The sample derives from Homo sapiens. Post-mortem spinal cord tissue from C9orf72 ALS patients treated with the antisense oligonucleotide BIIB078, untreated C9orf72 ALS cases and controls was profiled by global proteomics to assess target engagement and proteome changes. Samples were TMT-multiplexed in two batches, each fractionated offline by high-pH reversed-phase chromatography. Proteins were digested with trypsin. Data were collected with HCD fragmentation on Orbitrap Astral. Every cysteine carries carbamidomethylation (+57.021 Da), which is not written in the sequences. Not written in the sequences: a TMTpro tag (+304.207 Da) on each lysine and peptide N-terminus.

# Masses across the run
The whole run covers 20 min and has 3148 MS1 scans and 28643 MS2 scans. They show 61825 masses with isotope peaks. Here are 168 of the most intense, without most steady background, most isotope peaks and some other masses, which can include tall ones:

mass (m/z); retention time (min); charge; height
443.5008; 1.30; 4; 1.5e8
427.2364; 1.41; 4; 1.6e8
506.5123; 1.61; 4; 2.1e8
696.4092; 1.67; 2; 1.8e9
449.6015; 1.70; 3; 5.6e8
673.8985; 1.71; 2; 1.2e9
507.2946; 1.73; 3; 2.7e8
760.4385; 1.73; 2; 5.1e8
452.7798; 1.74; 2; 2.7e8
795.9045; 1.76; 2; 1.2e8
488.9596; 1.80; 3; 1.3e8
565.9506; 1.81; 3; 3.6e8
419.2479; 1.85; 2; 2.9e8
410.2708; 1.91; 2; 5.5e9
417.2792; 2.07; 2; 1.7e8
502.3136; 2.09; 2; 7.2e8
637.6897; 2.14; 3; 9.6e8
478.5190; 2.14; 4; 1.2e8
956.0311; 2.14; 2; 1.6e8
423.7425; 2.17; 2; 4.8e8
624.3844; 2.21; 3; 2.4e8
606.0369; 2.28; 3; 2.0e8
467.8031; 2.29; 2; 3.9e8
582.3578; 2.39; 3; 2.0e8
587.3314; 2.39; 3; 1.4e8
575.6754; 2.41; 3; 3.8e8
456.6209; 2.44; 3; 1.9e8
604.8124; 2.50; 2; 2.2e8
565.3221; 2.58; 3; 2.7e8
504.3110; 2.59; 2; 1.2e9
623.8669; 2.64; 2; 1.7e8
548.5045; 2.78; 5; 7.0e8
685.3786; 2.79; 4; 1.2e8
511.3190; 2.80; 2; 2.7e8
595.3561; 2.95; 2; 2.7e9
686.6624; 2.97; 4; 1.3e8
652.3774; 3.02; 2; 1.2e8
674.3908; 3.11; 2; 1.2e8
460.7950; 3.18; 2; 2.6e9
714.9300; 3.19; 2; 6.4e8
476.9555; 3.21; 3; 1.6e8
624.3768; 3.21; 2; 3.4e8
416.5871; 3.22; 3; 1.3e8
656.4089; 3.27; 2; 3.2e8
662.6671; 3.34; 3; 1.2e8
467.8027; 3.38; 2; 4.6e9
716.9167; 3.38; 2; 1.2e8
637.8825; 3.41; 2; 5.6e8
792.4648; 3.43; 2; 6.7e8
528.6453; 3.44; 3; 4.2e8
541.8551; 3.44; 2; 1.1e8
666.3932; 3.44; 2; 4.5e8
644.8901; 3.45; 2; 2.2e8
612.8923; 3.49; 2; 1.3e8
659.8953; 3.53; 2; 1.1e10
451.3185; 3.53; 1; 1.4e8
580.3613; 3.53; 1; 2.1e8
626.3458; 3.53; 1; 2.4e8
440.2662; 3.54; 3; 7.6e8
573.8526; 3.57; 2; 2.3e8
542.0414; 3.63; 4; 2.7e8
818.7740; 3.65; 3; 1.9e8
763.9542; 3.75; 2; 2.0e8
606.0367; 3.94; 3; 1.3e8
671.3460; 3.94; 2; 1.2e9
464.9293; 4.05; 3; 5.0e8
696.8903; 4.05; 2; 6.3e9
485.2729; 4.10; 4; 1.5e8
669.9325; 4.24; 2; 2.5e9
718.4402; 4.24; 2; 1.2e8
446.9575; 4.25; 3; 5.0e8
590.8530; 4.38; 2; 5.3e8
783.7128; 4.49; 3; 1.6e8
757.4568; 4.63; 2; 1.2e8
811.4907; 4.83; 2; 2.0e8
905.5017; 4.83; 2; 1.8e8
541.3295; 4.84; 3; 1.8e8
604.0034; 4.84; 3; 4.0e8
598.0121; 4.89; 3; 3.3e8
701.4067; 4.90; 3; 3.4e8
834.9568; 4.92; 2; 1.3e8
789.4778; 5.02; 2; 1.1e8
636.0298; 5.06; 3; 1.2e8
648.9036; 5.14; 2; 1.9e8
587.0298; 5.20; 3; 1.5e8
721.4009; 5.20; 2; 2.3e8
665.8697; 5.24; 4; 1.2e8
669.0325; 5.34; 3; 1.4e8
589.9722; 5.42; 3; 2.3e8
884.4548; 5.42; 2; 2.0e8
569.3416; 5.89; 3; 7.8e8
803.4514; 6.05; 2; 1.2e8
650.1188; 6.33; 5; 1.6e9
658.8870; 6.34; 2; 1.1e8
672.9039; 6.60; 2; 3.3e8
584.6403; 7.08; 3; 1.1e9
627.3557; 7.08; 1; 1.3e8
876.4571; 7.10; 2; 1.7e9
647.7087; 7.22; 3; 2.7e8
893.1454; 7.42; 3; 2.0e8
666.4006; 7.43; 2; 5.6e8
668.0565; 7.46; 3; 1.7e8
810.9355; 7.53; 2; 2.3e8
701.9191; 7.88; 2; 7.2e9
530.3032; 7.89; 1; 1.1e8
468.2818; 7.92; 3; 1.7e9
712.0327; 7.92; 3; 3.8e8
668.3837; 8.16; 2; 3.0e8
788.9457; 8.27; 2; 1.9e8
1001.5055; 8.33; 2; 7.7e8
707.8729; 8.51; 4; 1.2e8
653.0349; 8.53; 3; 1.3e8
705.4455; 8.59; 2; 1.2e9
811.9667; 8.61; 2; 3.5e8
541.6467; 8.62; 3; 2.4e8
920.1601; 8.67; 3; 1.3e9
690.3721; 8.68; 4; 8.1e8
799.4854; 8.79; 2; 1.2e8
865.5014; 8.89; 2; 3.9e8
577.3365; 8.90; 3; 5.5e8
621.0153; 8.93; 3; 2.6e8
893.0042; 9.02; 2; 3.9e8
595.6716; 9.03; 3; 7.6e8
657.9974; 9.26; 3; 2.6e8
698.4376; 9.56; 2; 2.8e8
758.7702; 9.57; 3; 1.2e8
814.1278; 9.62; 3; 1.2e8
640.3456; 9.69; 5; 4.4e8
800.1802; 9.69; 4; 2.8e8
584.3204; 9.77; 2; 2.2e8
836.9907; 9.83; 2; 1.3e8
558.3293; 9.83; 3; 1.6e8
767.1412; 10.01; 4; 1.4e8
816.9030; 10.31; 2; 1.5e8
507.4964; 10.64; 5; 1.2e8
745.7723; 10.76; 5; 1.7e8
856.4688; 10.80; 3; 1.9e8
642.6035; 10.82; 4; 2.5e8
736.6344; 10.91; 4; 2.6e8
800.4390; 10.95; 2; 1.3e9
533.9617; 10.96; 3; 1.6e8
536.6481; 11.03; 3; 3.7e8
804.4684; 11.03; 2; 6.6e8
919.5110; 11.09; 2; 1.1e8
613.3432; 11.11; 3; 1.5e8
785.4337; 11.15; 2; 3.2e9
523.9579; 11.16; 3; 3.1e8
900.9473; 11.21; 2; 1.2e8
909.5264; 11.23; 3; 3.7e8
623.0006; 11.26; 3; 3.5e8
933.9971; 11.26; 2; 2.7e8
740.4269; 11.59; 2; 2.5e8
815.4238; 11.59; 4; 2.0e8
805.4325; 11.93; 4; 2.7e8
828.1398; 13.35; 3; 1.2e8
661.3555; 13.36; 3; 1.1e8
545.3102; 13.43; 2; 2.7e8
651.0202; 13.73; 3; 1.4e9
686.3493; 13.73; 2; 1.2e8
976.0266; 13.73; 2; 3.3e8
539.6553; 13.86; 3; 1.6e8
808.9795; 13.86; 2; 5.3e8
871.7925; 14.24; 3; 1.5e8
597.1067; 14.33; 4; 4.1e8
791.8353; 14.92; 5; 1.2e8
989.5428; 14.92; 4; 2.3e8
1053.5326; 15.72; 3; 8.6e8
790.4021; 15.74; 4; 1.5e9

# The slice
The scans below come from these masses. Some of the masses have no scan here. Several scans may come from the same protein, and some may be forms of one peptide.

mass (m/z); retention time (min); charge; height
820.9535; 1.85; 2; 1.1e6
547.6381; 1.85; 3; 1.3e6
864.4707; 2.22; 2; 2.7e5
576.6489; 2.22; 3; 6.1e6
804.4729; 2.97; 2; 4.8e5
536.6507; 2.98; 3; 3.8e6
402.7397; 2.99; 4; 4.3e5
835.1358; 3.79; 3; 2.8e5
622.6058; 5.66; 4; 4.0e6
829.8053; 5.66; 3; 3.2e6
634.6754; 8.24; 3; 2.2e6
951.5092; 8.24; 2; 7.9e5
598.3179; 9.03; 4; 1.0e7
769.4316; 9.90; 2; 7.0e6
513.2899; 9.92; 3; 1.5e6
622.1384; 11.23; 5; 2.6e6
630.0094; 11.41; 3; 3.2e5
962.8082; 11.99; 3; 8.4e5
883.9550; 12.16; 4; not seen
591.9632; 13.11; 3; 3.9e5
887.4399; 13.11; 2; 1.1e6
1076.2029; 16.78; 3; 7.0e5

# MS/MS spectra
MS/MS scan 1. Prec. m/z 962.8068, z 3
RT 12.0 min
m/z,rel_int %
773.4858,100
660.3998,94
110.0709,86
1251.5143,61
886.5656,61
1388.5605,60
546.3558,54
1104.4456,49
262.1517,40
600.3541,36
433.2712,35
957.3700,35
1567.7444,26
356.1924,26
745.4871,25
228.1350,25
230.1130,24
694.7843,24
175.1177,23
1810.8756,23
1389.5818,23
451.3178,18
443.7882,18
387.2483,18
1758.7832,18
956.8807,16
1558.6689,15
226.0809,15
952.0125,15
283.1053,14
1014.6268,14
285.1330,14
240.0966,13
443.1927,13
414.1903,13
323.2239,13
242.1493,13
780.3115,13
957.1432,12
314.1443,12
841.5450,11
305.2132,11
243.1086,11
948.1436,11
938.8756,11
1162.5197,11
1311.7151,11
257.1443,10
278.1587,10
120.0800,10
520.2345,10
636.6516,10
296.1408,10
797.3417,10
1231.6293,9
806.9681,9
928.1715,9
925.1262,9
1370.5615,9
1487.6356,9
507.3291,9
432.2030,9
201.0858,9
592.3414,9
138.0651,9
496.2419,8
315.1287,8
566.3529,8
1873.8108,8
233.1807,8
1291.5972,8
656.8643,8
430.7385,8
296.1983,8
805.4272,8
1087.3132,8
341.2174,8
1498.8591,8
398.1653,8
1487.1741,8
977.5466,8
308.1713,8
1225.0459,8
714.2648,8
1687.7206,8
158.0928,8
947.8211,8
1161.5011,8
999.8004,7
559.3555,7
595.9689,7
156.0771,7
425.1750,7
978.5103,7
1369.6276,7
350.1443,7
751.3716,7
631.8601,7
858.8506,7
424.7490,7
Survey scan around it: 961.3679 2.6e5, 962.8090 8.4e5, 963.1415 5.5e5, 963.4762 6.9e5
Assignment: QLNIIQNAEAVHFFCNYEESR
ID confidence: 0.99
Peak annotations: 110.0709 imm(H) | 120.0800 imm(F) | 158.0928 y1-17 | 175.1177 y1 | 201.0858 internal AE | 228.1350 internal LN | 242.1493 internal IQ | 243.1086 internal QN | 262.1517 y2 | 285.1330 internal HF | 305.2132 tag ion | 308.1713 internal AVH | 314.1443 internal QNA | 315.1287 internal NAE | 341.2174 internal LNI | 356.1924 internal IQN | 432.2030 internal HFF | 433.2712 b1 | 520.2345 y4 | 546.3558 b2 | 660.3998 b3 | 694.7843 y10^2+ | 745.4871 a4 | 773.4858 b4 | 780.3115 y6-17 | 797.3417 y6 | 886.5656 b5 | 957.1432 parent-17^3+ | 957.3700 y7 | 1014.6268 b6 | 1104.4456 y8 | 1162.5197 y19-17^2+ | 1251.5143 y9 | 1311.7151 b9-17 | 1370.5615 y10-18 | 1388.5605 y10 | 1487.6356 y11 | 1498.8591 b11 | 1558.6689 y12 | 1687.7206 y13 | 1758.7832 y14

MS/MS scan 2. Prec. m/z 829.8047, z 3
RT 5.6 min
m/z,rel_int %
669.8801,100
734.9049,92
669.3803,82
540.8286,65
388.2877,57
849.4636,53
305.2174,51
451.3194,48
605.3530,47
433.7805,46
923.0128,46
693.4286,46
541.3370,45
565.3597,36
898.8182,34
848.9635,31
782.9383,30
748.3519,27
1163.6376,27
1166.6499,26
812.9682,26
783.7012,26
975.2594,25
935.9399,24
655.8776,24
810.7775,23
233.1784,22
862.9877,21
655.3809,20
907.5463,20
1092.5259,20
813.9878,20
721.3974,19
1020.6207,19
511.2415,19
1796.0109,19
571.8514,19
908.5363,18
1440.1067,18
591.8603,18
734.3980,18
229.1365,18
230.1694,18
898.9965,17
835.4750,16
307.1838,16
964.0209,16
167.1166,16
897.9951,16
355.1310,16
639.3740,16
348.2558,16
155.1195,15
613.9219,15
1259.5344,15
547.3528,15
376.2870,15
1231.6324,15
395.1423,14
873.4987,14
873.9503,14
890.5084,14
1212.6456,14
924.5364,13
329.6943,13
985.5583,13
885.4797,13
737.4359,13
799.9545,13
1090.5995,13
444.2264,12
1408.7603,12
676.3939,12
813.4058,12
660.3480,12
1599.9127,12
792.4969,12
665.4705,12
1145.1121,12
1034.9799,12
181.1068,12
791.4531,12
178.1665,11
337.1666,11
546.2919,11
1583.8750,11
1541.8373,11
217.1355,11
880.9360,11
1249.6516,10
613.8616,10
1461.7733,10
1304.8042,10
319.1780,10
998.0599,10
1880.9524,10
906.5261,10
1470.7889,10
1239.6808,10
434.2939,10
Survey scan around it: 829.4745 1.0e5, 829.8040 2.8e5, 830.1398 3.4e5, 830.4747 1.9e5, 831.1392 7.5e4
Assignment: KEVDEQMLNVQNK
ID confidence: 0.99
Peak annotations: 433.7805 b2^2+ | 434.2939 y1-17 | 451.3194 y1 | 540.8286 b4^2+ | 547.3528 y2-18 | 565.3597 y2 | 605.3530 b5^2+ | 669.3803 b6^2+ | 669.8801 b6^2+ 13C | 676.3939 y3-17 | 693.4286 y3 | 734.9049 b7^2+ | 782.9383 b8-17^2+ | 791.4531 b8^2+ | 792.4969 y4 | 897.9951 b10^2+ | 906.5261 y5

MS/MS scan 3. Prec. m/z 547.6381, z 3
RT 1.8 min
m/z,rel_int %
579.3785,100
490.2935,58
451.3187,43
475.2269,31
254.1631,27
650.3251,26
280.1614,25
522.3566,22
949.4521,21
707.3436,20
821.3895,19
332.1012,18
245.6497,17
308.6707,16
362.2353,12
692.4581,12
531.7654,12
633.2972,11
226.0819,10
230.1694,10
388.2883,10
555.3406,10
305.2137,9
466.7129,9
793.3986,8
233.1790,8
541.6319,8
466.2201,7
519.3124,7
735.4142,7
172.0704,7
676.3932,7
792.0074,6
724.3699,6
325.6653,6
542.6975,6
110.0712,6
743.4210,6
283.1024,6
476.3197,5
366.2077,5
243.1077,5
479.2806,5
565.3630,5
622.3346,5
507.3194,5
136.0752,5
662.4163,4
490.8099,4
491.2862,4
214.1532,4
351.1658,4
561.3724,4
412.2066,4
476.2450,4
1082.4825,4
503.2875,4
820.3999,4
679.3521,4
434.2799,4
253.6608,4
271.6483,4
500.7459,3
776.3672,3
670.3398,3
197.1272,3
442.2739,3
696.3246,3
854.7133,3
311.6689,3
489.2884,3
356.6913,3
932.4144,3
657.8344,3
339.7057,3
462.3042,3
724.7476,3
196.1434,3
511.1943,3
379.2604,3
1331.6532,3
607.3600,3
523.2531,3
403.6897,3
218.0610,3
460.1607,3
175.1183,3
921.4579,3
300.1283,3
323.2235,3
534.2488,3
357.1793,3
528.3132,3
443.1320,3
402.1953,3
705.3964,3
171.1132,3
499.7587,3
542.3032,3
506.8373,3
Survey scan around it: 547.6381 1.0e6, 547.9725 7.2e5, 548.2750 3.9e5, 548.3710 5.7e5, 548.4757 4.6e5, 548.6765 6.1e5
Assignment: GQCGNQIGAK
ID confidence: 0.99
Peak annotations: 171.1132 internal IG | 172.0704 internal GN | 218.0610 internal CG | 243.1077 internal NQ | 300.1283 internal GNQ | 305.2137 tag ion | 332.1012 internal CGN | 362.2353 b1 | 451.3187 y1 | 460.1607 internal QCGN | 490.2935 b2 | 522.3566 y2 | 541.6319 parent-18^3+ | 579.3785 y3 | 622.3346 a3 | 633.2972 b3-17 | 650.3251 b3 | 679.3521 a4 | 692.4581 y4 | 707.3436 b4 | 793.3986 a5 | 821.3895 b5 | 921.4579 a6 | 932.4144 b6-17 | 949.4521 b6

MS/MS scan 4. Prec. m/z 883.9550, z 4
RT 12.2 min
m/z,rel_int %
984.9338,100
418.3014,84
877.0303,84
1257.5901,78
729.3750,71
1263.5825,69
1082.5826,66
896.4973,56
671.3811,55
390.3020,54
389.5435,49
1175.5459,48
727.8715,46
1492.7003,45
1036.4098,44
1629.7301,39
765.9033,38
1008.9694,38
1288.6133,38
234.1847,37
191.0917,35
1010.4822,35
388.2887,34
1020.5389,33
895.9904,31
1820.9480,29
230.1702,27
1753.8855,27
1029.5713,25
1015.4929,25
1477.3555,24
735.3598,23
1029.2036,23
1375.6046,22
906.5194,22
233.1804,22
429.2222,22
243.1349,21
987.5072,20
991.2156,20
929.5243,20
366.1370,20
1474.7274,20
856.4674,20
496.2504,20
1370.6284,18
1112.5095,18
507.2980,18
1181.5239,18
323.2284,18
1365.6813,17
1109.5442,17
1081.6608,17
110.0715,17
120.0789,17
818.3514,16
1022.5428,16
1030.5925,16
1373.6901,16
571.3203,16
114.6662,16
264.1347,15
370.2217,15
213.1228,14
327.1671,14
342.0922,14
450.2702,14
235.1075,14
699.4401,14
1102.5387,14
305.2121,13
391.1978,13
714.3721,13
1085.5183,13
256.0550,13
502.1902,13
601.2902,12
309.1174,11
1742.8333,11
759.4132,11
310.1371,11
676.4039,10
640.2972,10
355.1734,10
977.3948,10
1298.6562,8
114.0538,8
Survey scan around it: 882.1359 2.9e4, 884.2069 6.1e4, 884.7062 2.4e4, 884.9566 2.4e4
Assignment: LPPSFPGNKDELMQHMDEVNDELIR
ID confidence: 0.75
Peak annotations: 110.0715 imm(H) | 120.0789 imm(F) | 305.2121 tag ion | 390.3020 a1 | 418.3014 b1 | 699.4401 b4 | 759.4132 y6 | 895.9904 b11^2+ | 896.4973 b11^2+ 13C | 984.9338 y16-18^2+ | 987.5072 y8 | 1085.5183 y9-17 | 1102.5387 y9 | 1370.6284 y11 | 1629.7301 y13 | 1742.8333 y14

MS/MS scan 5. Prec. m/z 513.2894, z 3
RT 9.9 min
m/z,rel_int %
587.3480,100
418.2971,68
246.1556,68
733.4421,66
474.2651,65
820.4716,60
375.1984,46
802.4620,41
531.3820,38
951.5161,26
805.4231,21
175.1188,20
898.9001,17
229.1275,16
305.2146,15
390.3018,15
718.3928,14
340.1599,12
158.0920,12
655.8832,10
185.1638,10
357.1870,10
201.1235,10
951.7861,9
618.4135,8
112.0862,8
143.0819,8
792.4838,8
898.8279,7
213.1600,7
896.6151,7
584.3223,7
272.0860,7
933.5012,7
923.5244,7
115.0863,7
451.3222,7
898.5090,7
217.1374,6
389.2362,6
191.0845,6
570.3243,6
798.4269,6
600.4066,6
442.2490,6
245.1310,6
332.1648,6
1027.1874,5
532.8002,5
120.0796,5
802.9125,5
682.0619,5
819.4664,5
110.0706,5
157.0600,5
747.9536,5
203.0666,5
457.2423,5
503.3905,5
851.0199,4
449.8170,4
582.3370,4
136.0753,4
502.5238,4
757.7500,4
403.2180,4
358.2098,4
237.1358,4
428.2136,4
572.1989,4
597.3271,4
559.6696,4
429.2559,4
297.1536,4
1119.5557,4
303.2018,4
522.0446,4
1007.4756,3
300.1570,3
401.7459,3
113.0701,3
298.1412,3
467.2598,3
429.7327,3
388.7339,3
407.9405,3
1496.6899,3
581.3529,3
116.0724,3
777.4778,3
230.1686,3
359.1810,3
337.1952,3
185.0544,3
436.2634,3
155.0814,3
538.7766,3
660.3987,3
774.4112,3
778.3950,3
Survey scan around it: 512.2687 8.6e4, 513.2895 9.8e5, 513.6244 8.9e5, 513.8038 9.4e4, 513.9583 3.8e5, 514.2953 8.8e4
Assignment: LLSDSMLVEAR
ID confidence: 0.99
Peak annotations: 112.0862 imm(R-17) | 158.0920 y1-17 | 175.1188 y1 | 185.0544 internal SD-18 | 185.1638 internal LV-28 | 201.1235 internal LS | 203.0666 internal SD | 213.1600 internal LV | 217.1374 internal ML-28 | 229.1275 y2-17 | 245.1310 internal ML | 246.1556 y2 | 300.1570 internal VEA | 305.2146 tag ion | 332.1648 internal SML | 357.1870 y3-18 | 375.1984 y3 | 390.3018 a1 | 403.2180 y7^2+ | 418.2971 b1 | 457.2423 y4-17 | 474.2651 y4 | 503.3905 a2 | 531.3820 b2 | 570.3243 y5-17 | 587.3480 y5 | 600.4066 b3-18 | 618.4135 b3 | 718.3928 y6 | 733.4421 b4 | 802.4620 b5-18 | 805.4231 y7 | 820.4716 b5 | 923.5244 a6 | 933.5012 b6-18 | 951.5161 b6 | 1007.4756 y9

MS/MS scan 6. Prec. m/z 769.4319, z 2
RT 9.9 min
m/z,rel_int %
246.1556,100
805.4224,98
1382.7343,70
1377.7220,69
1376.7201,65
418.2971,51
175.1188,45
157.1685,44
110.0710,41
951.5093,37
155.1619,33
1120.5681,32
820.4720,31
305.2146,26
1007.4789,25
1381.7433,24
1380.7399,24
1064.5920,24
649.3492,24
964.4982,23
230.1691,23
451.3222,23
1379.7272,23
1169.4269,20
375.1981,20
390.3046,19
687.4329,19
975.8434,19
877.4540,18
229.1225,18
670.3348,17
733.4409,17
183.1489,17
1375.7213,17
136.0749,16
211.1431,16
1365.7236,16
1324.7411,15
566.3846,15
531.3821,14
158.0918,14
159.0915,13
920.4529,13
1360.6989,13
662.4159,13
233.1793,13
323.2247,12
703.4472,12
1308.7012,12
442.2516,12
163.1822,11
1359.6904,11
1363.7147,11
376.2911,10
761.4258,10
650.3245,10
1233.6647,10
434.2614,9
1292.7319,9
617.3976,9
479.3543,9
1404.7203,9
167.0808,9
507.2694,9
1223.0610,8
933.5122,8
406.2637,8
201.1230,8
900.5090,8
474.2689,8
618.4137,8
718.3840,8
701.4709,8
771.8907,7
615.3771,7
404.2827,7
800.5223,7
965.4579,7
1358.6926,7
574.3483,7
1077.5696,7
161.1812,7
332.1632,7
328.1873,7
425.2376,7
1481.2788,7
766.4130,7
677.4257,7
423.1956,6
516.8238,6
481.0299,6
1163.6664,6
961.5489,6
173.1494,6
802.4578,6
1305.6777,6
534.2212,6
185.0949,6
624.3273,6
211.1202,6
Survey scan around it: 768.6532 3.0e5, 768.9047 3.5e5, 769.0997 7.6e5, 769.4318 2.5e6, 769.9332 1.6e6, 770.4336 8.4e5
Same neutral mass as scan 5, in a different charge state and at about the same time. Shared peaks include scan 5's b6, y1, y2, y3, y4, y6, y7 and y9.
Assignment: LLSDSMLVEAR
ID confidence: 0.99
Peak annotations: 158.0918 y1-17 | 175.1188 y1 | 246.1556 y2 | 305.2146 tag ion | 332.1632 internal SML | 375.1981 y3 | 390.3046 a1 | 418.2971 b1 | 474.2689 y4 | 531.3821 b2 | 618.4137 b3 | 718.3840 y6 | 733.4409 b4 | 802.4578 b5-18 | 805.4224 y7 | 820.4720 b5 | 920.4529 y8 | 933.5122 b6-18 | 951.5093 b6 | 1007.4789 y9 | 1064.5920 b7 | 1120.5681 y10 | 1163.6664 b8

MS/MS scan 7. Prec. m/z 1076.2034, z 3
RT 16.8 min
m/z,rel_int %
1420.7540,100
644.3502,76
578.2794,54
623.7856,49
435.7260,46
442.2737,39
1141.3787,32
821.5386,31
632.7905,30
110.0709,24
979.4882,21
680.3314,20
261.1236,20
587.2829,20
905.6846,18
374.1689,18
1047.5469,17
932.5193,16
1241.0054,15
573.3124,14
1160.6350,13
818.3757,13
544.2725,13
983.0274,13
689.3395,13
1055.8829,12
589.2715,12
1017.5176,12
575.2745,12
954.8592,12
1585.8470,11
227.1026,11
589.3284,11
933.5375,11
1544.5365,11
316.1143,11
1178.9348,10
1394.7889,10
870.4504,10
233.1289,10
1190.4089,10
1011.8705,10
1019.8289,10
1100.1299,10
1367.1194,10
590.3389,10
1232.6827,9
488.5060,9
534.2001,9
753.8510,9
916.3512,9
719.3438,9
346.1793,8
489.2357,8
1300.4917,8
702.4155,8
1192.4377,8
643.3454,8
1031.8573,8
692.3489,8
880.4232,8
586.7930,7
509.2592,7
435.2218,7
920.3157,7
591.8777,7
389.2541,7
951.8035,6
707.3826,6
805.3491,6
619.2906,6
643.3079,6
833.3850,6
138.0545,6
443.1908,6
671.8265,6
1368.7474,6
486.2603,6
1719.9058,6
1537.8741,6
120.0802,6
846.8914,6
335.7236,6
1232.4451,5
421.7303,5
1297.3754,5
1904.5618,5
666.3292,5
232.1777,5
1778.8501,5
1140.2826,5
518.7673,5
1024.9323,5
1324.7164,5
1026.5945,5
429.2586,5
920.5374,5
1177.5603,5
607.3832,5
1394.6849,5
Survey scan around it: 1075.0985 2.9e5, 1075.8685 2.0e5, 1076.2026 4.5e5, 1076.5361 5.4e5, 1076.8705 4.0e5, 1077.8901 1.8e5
Assignment: HMAPEFCSLEEGLPYLDMVIAETLR picked at isotope +1
ID confidence: 0.99
Peak annotations: 110.0709 imm(H) | 120.0802 imm(F) | 227.1026 internal PE | 233.1289 internal PY-28 | 261.1236 internal PY | 316.1143 internal EEG | 374.1689 internal PEF | 389.2541 y3 | 435.7260 b5^2+ | 442.2737 b1 | 489.2357 internal PYLD | 509.2592 b6^2+ | 534.2001 internal PEFC | 573.3124 b2 | 589.2715 b7^2+ | 589.3284 y5 | 623.7856 b8-18^2+ | 632.7905 b8^2+ | 644.3502 b3 | 680.3314 b9-18^2+ | 689.3395 b9^2+ | 702.4155 y6 | 719.3438 internal PYLDMV | 753.8510 b10^2+ | 818.3757 b11^2+ | 846.8914 b12^2+ | 870.4504 b5 | 932.5193 y8 | 1017.5176 b6 | 1047.5469 y9 | 1160.6350 y10 | 1177.5603 b7 | 1420.7540 y12 | 1719.9058 y15

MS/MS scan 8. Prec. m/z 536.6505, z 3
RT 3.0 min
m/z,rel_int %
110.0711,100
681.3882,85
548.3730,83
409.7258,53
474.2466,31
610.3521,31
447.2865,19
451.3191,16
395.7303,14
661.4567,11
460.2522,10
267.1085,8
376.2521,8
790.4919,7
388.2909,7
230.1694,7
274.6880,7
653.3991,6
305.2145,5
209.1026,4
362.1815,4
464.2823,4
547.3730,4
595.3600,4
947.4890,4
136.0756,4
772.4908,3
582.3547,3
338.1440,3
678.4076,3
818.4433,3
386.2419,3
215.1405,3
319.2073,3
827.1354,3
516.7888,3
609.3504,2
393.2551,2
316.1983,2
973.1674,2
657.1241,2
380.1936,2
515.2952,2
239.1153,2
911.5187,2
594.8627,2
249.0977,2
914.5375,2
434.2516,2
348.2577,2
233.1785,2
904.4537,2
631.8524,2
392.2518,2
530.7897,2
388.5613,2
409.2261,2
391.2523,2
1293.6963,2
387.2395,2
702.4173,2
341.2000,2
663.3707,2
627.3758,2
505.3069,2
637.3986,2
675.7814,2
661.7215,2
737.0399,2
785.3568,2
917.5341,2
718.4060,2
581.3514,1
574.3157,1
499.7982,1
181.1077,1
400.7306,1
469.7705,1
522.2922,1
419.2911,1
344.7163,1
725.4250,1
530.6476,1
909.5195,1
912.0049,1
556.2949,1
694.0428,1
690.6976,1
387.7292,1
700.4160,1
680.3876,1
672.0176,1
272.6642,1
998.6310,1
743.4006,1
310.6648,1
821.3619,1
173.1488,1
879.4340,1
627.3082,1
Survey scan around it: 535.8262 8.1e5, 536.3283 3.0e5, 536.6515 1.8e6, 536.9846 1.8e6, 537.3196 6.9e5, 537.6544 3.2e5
Assignment: AAYAHELPK
ID confidence: 0.99
Peak annotations: 110.0711 imm(H) | 136.0756 imm(Y) | 181.1077 internal AH-28 | 209.1026 internal AH | 239.1153 internal HE-28 | 249.0977 internal HE-18 | 267.1085 internal HE | 274.6880 y2^2+ | 305.2145 tag ion | 338.1440 internal AHE | 348.2577 a1 | 362.1815 internal HEL-18 | 376.2521 b1 | 380.1936 internal HEL | 387.2395 y4-17^2+ | 409.7258 b5^2+ | 419.2911 a2 | 447.2865 b2 | 451.3191 y1 | 464.2823 y5^2+ | 474.2466 b6^2+ | 499.7982 y6^2+ | 530.6476 parent-18^3+ | 530.7897 b7^2+ | 548.3730 y2 | 582.3547 a3 | 610.3521 b3 | 661.4567 y3 | 663.3707 b4-18 | 681.3882 b4 | 772.4908 y4-18 | 790.4919 y4 | 818.4433 b5 | 947.4890 b6

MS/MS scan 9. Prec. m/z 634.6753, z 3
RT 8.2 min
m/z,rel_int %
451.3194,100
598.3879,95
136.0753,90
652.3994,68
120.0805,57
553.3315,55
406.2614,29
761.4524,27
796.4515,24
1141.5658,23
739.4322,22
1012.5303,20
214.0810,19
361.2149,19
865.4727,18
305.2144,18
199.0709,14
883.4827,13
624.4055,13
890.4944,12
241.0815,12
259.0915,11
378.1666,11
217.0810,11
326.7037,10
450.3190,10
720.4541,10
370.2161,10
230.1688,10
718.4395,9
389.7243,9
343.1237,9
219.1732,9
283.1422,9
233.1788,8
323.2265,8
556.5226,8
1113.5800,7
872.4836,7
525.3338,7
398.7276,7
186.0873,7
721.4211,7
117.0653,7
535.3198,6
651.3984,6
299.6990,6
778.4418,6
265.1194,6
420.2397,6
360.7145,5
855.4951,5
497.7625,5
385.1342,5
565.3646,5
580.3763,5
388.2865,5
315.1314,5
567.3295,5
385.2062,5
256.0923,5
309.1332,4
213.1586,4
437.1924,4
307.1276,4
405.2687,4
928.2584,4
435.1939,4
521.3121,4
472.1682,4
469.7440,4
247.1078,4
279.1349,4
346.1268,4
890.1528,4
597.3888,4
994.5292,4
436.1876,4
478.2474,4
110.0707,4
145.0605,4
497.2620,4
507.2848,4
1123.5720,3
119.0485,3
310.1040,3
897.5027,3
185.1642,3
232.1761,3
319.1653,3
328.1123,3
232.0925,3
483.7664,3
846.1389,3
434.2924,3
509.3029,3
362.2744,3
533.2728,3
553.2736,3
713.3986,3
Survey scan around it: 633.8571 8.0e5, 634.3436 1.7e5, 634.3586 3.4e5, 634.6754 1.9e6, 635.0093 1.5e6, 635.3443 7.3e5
Assignment: TFVSGSEEYFK
ID confidence: 0.99
Peak annotations: 117.0653 internal SG-28 | 120.0805 imm(F) | 136.0753 imm(Y) | 145.0605 internal SG | 199.0709 internal SE-18 | 214.0810 internal SGS-18 | 217.0810 internal SE | 232.0925 internal SGS | 241.0815 internal EE-18 | 259.0915 internal EE | 299.6990 y2^2+ | 305.2144 tag ion | 328.1123 internal SEE-18 | 346.1268 internal SEE | 406.2614 b1 | 434.2924 y1-17 | 451.3194 y1 | 525.3338 a2 | 535.3198 b2-18 | 553.3315 b2 | 580.3763 y2-18 | 598.3879 y2 | 624.4055 a3 | 652.3994 b3 | 721.4211 b4-18 | 739.4322 b4 | 761.4524 y3 | 778.4418 b5-18 | 796.4515 b5 | 855.4951 a6 | 865.4727 b6-18 | 872.4836 y4-18 | 883.4827 b6 | 890.4944 y4 | 1012.5303 b7 | 1113.5800 a8 | 1141.5658 b8

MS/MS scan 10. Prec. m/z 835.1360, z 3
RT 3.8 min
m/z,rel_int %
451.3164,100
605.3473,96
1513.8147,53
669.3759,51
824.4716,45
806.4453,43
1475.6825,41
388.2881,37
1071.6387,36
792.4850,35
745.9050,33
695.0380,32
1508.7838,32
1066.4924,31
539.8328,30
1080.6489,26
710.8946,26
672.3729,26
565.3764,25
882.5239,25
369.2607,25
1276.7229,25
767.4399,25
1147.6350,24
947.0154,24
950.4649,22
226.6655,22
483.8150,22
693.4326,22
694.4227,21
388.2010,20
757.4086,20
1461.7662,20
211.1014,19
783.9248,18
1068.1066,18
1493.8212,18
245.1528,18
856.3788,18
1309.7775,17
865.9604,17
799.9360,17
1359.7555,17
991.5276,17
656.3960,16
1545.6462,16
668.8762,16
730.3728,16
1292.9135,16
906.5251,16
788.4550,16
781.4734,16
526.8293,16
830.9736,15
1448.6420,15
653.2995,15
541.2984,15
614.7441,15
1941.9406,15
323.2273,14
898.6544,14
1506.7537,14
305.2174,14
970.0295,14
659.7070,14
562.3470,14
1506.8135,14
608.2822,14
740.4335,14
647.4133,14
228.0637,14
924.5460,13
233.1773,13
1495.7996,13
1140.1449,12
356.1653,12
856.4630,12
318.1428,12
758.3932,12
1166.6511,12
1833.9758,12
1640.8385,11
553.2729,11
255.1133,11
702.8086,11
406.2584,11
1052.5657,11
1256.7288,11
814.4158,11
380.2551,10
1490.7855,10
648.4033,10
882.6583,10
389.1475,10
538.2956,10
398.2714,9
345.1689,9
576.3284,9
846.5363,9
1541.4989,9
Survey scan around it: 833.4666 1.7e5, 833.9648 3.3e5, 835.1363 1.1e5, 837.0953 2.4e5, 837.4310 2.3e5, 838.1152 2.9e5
Relative to scan 2, this peptide measures about 15.99 Da heavier. The peaks in common include scan 2's b5^2+, b6^2+, y1, y3, y4 and y5.
Assignment: KEVDEQM[Oxidation]LNVQNK
ID confidence: 0.99
Peak annotations: 369.2607 b1^2+ | 451.3164 y1 | 605.3473 b5^2+ | 669.3759 b6^2+ | 693.4326 y3 | 792.4850 y4 | 856.4630 b9^2+ | 906.5251 y5 | 970.0295 b11^2+ | 1080.6489 b4 | 1166.6511 y7 | 1359.7555 y9-64

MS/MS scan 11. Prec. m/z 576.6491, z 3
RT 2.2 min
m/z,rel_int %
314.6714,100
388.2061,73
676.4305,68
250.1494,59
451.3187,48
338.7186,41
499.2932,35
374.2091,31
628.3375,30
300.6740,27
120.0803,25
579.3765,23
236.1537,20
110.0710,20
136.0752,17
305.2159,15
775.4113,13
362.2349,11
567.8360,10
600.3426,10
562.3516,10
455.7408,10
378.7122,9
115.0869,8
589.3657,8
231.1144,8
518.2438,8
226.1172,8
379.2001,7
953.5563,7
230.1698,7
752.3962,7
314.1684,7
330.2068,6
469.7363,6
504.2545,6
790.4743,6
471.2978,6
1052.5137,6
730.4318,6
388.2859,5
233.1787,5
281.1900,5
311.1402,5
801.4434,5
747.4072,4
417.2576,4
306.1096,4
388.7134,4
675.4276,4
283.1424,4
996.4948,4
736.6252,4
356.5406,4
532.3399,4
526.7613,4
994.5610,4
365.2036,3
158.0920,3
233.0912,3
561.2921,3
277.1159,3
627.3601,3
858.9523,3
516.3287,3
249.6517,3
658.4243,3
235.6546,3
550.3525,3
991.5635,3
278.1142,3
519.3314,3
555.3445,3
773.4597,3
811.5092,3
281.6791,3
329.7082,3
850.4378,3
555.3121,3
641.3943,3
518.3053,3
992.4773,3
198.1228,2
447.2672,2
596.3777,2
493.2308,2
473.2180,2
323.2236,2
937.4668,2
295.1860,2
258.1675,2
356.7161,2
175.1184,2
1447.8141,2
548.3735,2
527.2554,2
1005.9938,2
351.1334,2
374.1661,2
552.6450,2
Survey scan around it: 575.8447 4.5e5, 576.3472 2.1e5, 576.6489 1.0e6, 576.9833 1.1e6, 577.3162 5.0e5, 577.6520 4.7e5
Assignment: GHEFYNPQK
ID confidence: 0.99
Peak annotations: 110.0710 imm(H) | 120.0803 imm(F) | 136.0752 imm(Y) | 198.1228 internal PQ-28 | 226.1172 internal PQ | 250.1494 b2^2+ | 277.1159 internal EF | 278.1142 internal YN | 281.6791 y2-17^2+ | 283.1424 internal FY-28 | 305.2159 tag ion | 311.1402 internal FY | 314.6714 b3^2+ | 330.2068 y3-17^2+ | 338.7186 y3^2+ | 362.2349 b1 | 379.2001 b4-18^2+ | 388.2061 b4^2+ | 451.3187 y1 | 469.7363 b5^2+ | 471.2978 a2 | 499.2932 b2 | 518.2438 b6-17^2+ | 526.7613 b6^2+ | 562.3516 y2-17 | 579.3765 y2 | 600.3426 a3 | 628.3375 b3 | 658.4243 y3-18 | 676.4305 y3 | 747.4072 a4 | 775.4113 b4 | 790.4743 y4 | 1052.5137 b6

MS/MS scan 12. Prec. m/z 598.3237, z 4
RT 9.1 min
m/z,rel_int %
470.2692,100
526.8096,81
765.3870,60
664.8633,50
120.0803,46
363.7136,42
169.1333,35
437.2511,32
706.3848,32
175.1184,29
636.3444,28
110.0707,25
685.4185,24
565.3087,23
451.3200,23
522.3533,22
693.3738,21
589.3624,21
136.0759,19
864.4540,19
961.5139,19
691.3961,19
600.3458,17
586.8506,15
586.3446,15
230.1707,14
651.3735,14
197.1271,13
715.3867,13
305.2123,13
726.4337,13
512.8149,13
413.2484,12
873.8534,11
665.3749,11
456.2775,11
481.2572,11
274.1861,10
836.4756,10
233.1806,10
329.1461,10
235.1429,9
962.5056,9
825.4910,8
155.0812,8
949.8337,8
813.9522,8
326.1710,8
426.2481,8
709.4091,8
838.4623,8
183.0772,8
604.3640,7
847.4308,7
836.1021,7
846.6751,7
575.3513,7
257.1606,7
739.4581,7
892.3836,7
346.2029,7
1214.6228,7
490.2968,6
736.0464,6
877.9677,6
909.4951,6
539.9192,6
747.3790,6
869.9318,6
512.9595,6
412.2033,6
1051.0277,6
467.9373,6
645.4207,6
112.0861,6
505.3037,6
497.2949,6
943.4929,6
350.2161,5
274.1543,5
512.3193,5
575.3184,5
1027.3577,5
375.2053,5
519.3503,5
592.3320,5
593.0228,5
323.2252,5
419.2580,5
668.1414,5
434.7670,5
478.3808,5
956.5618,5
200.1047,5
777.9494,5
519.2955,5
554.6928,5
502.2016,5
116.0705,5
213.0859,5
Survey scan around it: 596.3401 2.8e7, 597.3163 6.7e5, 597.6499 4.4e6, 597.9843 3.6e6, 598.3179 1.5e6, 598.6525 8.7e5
Assignment: NAVHVNLFETPVEAQYVR
ID confidence: 0.99
Peak annotations: 110.0707 imm(H) | 112.0861 imm(R-17) | 120.0803 imm(F) | 136.0759 imm(Y) | 169.1333 internal PV-28 | 175.1184 y1 | 197.1271 internal PV | 257.1606 y2-17 | 274.1861 y2 | 305.2123 tag ion | 326.1710 internal PVE | 329.1461 internal EAQ | 363.7136 b4^2+ | 413.2484 b5^2+ | 419.2580 b1 | 437.2511 y3 | 470.2692 b6^2+ | 481.2572 y8^2+ | 490.2968 b2 | 526.8096 b7^2+ | 565.3087 y4 | 589.3624 b3 | 600.3458 b8^2+ | 636.3444 y5 | 664.8633 b9^2+ | 706.3848 b10-18^2+ | 715.3867 b10^2+ | 747.3790 y6-18 | 765.3870 y6 | 825.4910 b5 | 847.4308 y7-17 | 864.4540 y7 | 877.9677 b13^2+ | 943.4929 y8-18 | 961.5139 y8

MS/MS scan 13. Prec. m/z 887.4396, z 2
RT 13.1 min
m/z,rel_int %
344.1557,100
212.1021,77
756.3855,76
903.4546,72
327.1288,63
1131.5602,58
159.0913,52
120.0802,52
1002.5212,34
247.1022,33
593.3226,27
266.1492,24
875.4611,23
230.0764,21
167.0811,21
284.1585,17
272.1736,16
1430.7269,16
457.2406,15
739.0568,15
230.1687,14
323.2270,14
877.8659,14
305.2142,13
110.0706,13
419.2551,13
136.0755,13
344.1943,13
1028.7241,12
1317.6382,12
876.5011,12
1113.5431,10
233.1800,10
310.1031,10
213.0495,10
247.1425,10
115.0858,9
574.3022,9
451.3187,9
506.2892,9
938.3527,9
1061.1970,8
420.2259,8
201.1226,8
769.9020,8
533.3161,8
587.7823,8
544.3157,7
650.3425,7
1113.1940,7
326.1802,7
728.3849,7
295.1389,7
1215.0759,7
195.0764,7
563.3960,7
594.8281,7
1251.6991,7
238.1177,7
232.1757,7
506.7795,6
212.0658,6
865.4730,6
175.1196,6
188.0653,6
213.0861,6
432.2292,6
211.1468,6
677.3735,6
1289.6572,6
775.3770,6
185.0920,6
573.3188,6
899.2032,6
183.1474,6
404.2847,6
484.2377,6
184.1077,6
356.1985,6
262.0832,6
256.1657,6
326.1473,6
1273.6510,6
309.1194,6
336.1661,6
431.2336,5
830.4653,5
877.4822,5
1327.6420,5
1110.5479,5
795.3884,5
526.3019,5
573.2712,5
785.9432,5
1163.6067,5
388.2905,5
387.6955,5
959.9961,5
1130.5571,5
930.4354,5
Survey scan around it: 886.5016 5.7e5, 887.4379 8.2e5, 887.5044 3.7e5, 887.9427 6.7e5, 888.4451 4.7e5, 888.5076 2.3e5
Assignment: NSSYFVEWIPNN
ID confidence: 0.99
Peak annotations: 120.0802 imm(F) | 136.0755 imm(Y) | 159.0913 imm(W) | 184.1077 internal PN-28 | 212.1021 internal PN | 230.0764 y2-17 | 247.1022 y2 | 247.1425 internal FV | 305.2142 tag ion | 326.1473 y3-18 | 327.1288 y3-17 | 344.1557 y3 | 419.2551 b1 | 457.2406 y4 | 506.2892 b2 | 593.3226 b3 | 728.3849 a4 | 756.3855 b4 | 875.4611 a5 | 903.4546 b5 | 1002.5212 b6 | 1113.5431 b7-18 | 1131.5602 b7 | 1317.6382 b8 | 1430.7269 b9

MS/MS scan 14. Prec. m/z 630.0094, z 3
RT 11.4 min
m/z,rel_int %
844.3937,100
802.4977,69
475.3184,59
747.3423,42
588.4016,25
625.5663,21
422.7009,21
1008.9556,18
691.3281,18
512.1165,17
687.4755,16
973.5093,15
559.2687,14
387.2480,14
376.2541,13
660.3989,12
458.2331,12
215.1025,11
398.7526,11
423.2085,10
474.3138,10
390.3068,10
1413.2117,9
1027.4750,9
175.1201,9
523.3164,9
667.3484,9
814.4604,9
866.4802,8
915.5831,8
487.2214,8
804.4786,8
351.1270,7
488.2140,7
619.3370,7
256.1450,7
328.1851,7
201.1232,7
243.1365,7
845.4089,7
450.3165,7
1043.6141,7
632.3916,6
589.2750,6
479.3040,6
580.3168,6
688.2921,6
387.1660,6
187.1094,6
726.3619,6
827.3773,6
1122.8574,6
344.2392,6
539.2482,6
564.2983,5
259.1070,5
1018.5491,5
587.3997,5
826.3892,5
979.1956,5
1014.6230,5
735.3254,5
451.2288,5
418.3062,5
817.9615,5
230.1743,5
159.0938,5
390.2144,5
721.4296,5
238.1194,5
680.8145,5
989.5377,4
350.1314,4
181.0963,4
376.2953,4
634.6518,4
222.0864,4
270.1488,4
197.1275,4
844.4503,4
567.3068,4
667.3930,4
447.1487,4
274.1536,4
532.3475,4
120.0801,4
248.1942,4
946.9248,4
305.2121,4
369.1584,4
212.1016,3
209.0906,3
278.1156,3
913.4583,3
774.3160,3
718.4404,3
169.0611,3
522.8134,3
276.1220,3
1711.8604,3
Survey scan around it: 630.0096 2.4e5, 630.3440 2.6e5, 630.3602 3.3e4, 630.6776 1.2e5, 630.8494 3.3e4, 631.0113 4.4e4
Assignment: AVLVDLEPGTMDS[Dehydrated]VR
ID confidence: 0.45
Runners-up: AVLVDLEPGTMD[Dehydrated]SVR - 0.40
Positional isomers that this scan does not fully resolve.
Peak annotations for the first candidate: 175.1201 y1 | 215.1025 internal VD | 305.2121 tag ion | 328.1851 internal LVD | 376.2541 b1 | 387.1660 internal PGTM | 422.7009 y8^2+ | 458.2331 y4 | 475.3184 b2 | 487.2214 y9^2+ | 588.4016 b3 | 589.2750 y5 | 687.4755 b4 | 747.3423 y7 | 802.4977 b5 | 826.3892 y8-18 | 827.3773 y8-17 | 844.3937 y8 | 915.5831 b6

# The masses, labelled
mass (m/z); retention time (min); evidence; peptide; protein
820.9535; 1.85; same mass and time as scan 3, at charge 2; GQCGNQIGAK; TUBB4B (or a close relative)
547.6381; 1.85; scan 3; GQCGNQIGAK; TUBB4B (or a close relative)
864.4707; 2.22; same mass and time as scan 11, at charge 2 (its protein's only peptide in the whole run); GHEFYNPQK; RAE1 (rests on one peptide)
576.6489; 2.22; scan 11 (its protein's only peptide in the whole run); GHEFYNPQK; RAE1 (rests on one peptide)
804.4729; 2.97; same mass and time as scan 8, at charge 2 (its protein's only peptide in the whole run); AAYAHELPK; RPL5 (rests on one peptide)
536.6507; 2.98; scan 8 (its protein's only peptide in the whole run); AAYAHELPK; RPL5 (rests on one peptide)
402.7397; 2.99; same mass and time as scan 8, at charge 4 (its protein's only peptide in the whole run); AAYAHELPK; RPL5 (rests on one peptide)
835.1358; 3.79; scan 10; KEVDEQM[Oxidation]LNVQNK; TUBB4B (or a close relative)
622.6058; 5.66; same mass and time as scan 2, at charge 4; KEVDEQMLNVQNK; TUBB4B (or a close relative)
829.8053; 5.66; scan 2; KEVDEQMLNVQNK; TUBB4B (or a close relative)
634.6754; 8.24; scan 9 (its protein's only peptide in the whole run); TFVSGSEEYFK; SLC6A5 (rests on one peptide)
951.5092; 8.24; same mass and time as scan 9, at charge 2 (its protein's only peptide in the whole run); TFVSGSEEYFK; SLC6A5 (rests on one peptide)
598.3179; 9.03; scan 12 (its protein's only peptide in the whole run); NAVHVNLFETPVEAQYVR; MFGE8 (rests on one peptide)
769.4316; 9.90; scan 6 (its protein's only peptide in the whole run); LLSDSMLVEAR; HDAC11 (rests on one peptide)
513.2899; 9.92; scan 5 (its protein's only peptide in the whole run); LLSDSMLVEAR; HDAC11 (rests on one peptide)
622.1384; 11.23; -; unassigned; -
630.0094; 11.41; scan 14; AVLVDLEPGTMDS[Dehydrated]VR (site uncertain); TUBB4B (or a close relative)
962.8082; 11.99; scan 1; QLNIIQNAEAVHFFCNYEESR; ABAT
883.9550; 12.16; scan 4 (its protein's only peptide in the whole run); LPPSFPGNKDELMQHMDEVNDELIR (uncertain); EPS8L2, if the peptide is right (rests on one peptide)
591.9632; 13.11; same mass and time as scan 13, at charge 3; NSSYFVEWIPNN; TUBB4B (or a close relative)
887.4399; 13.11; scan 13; NSSYFVEWIPNN; TUBB4B (or a close relative)
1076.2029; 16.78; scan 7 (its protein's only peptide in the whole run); HMAPEFCSLEEGLPYLDMVIAETLR picked at isotope +1; TBXAS1 (rests on one peptide)

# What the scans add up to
- Scans 2, 3, 10, 13 and 14: 4 peptides of Tubulin beta-4B chain (TUBB4B, P68371). These scans cover residues 10-19, 63-77 and 324-348 of its 445 residues. Each could also come from a close relative.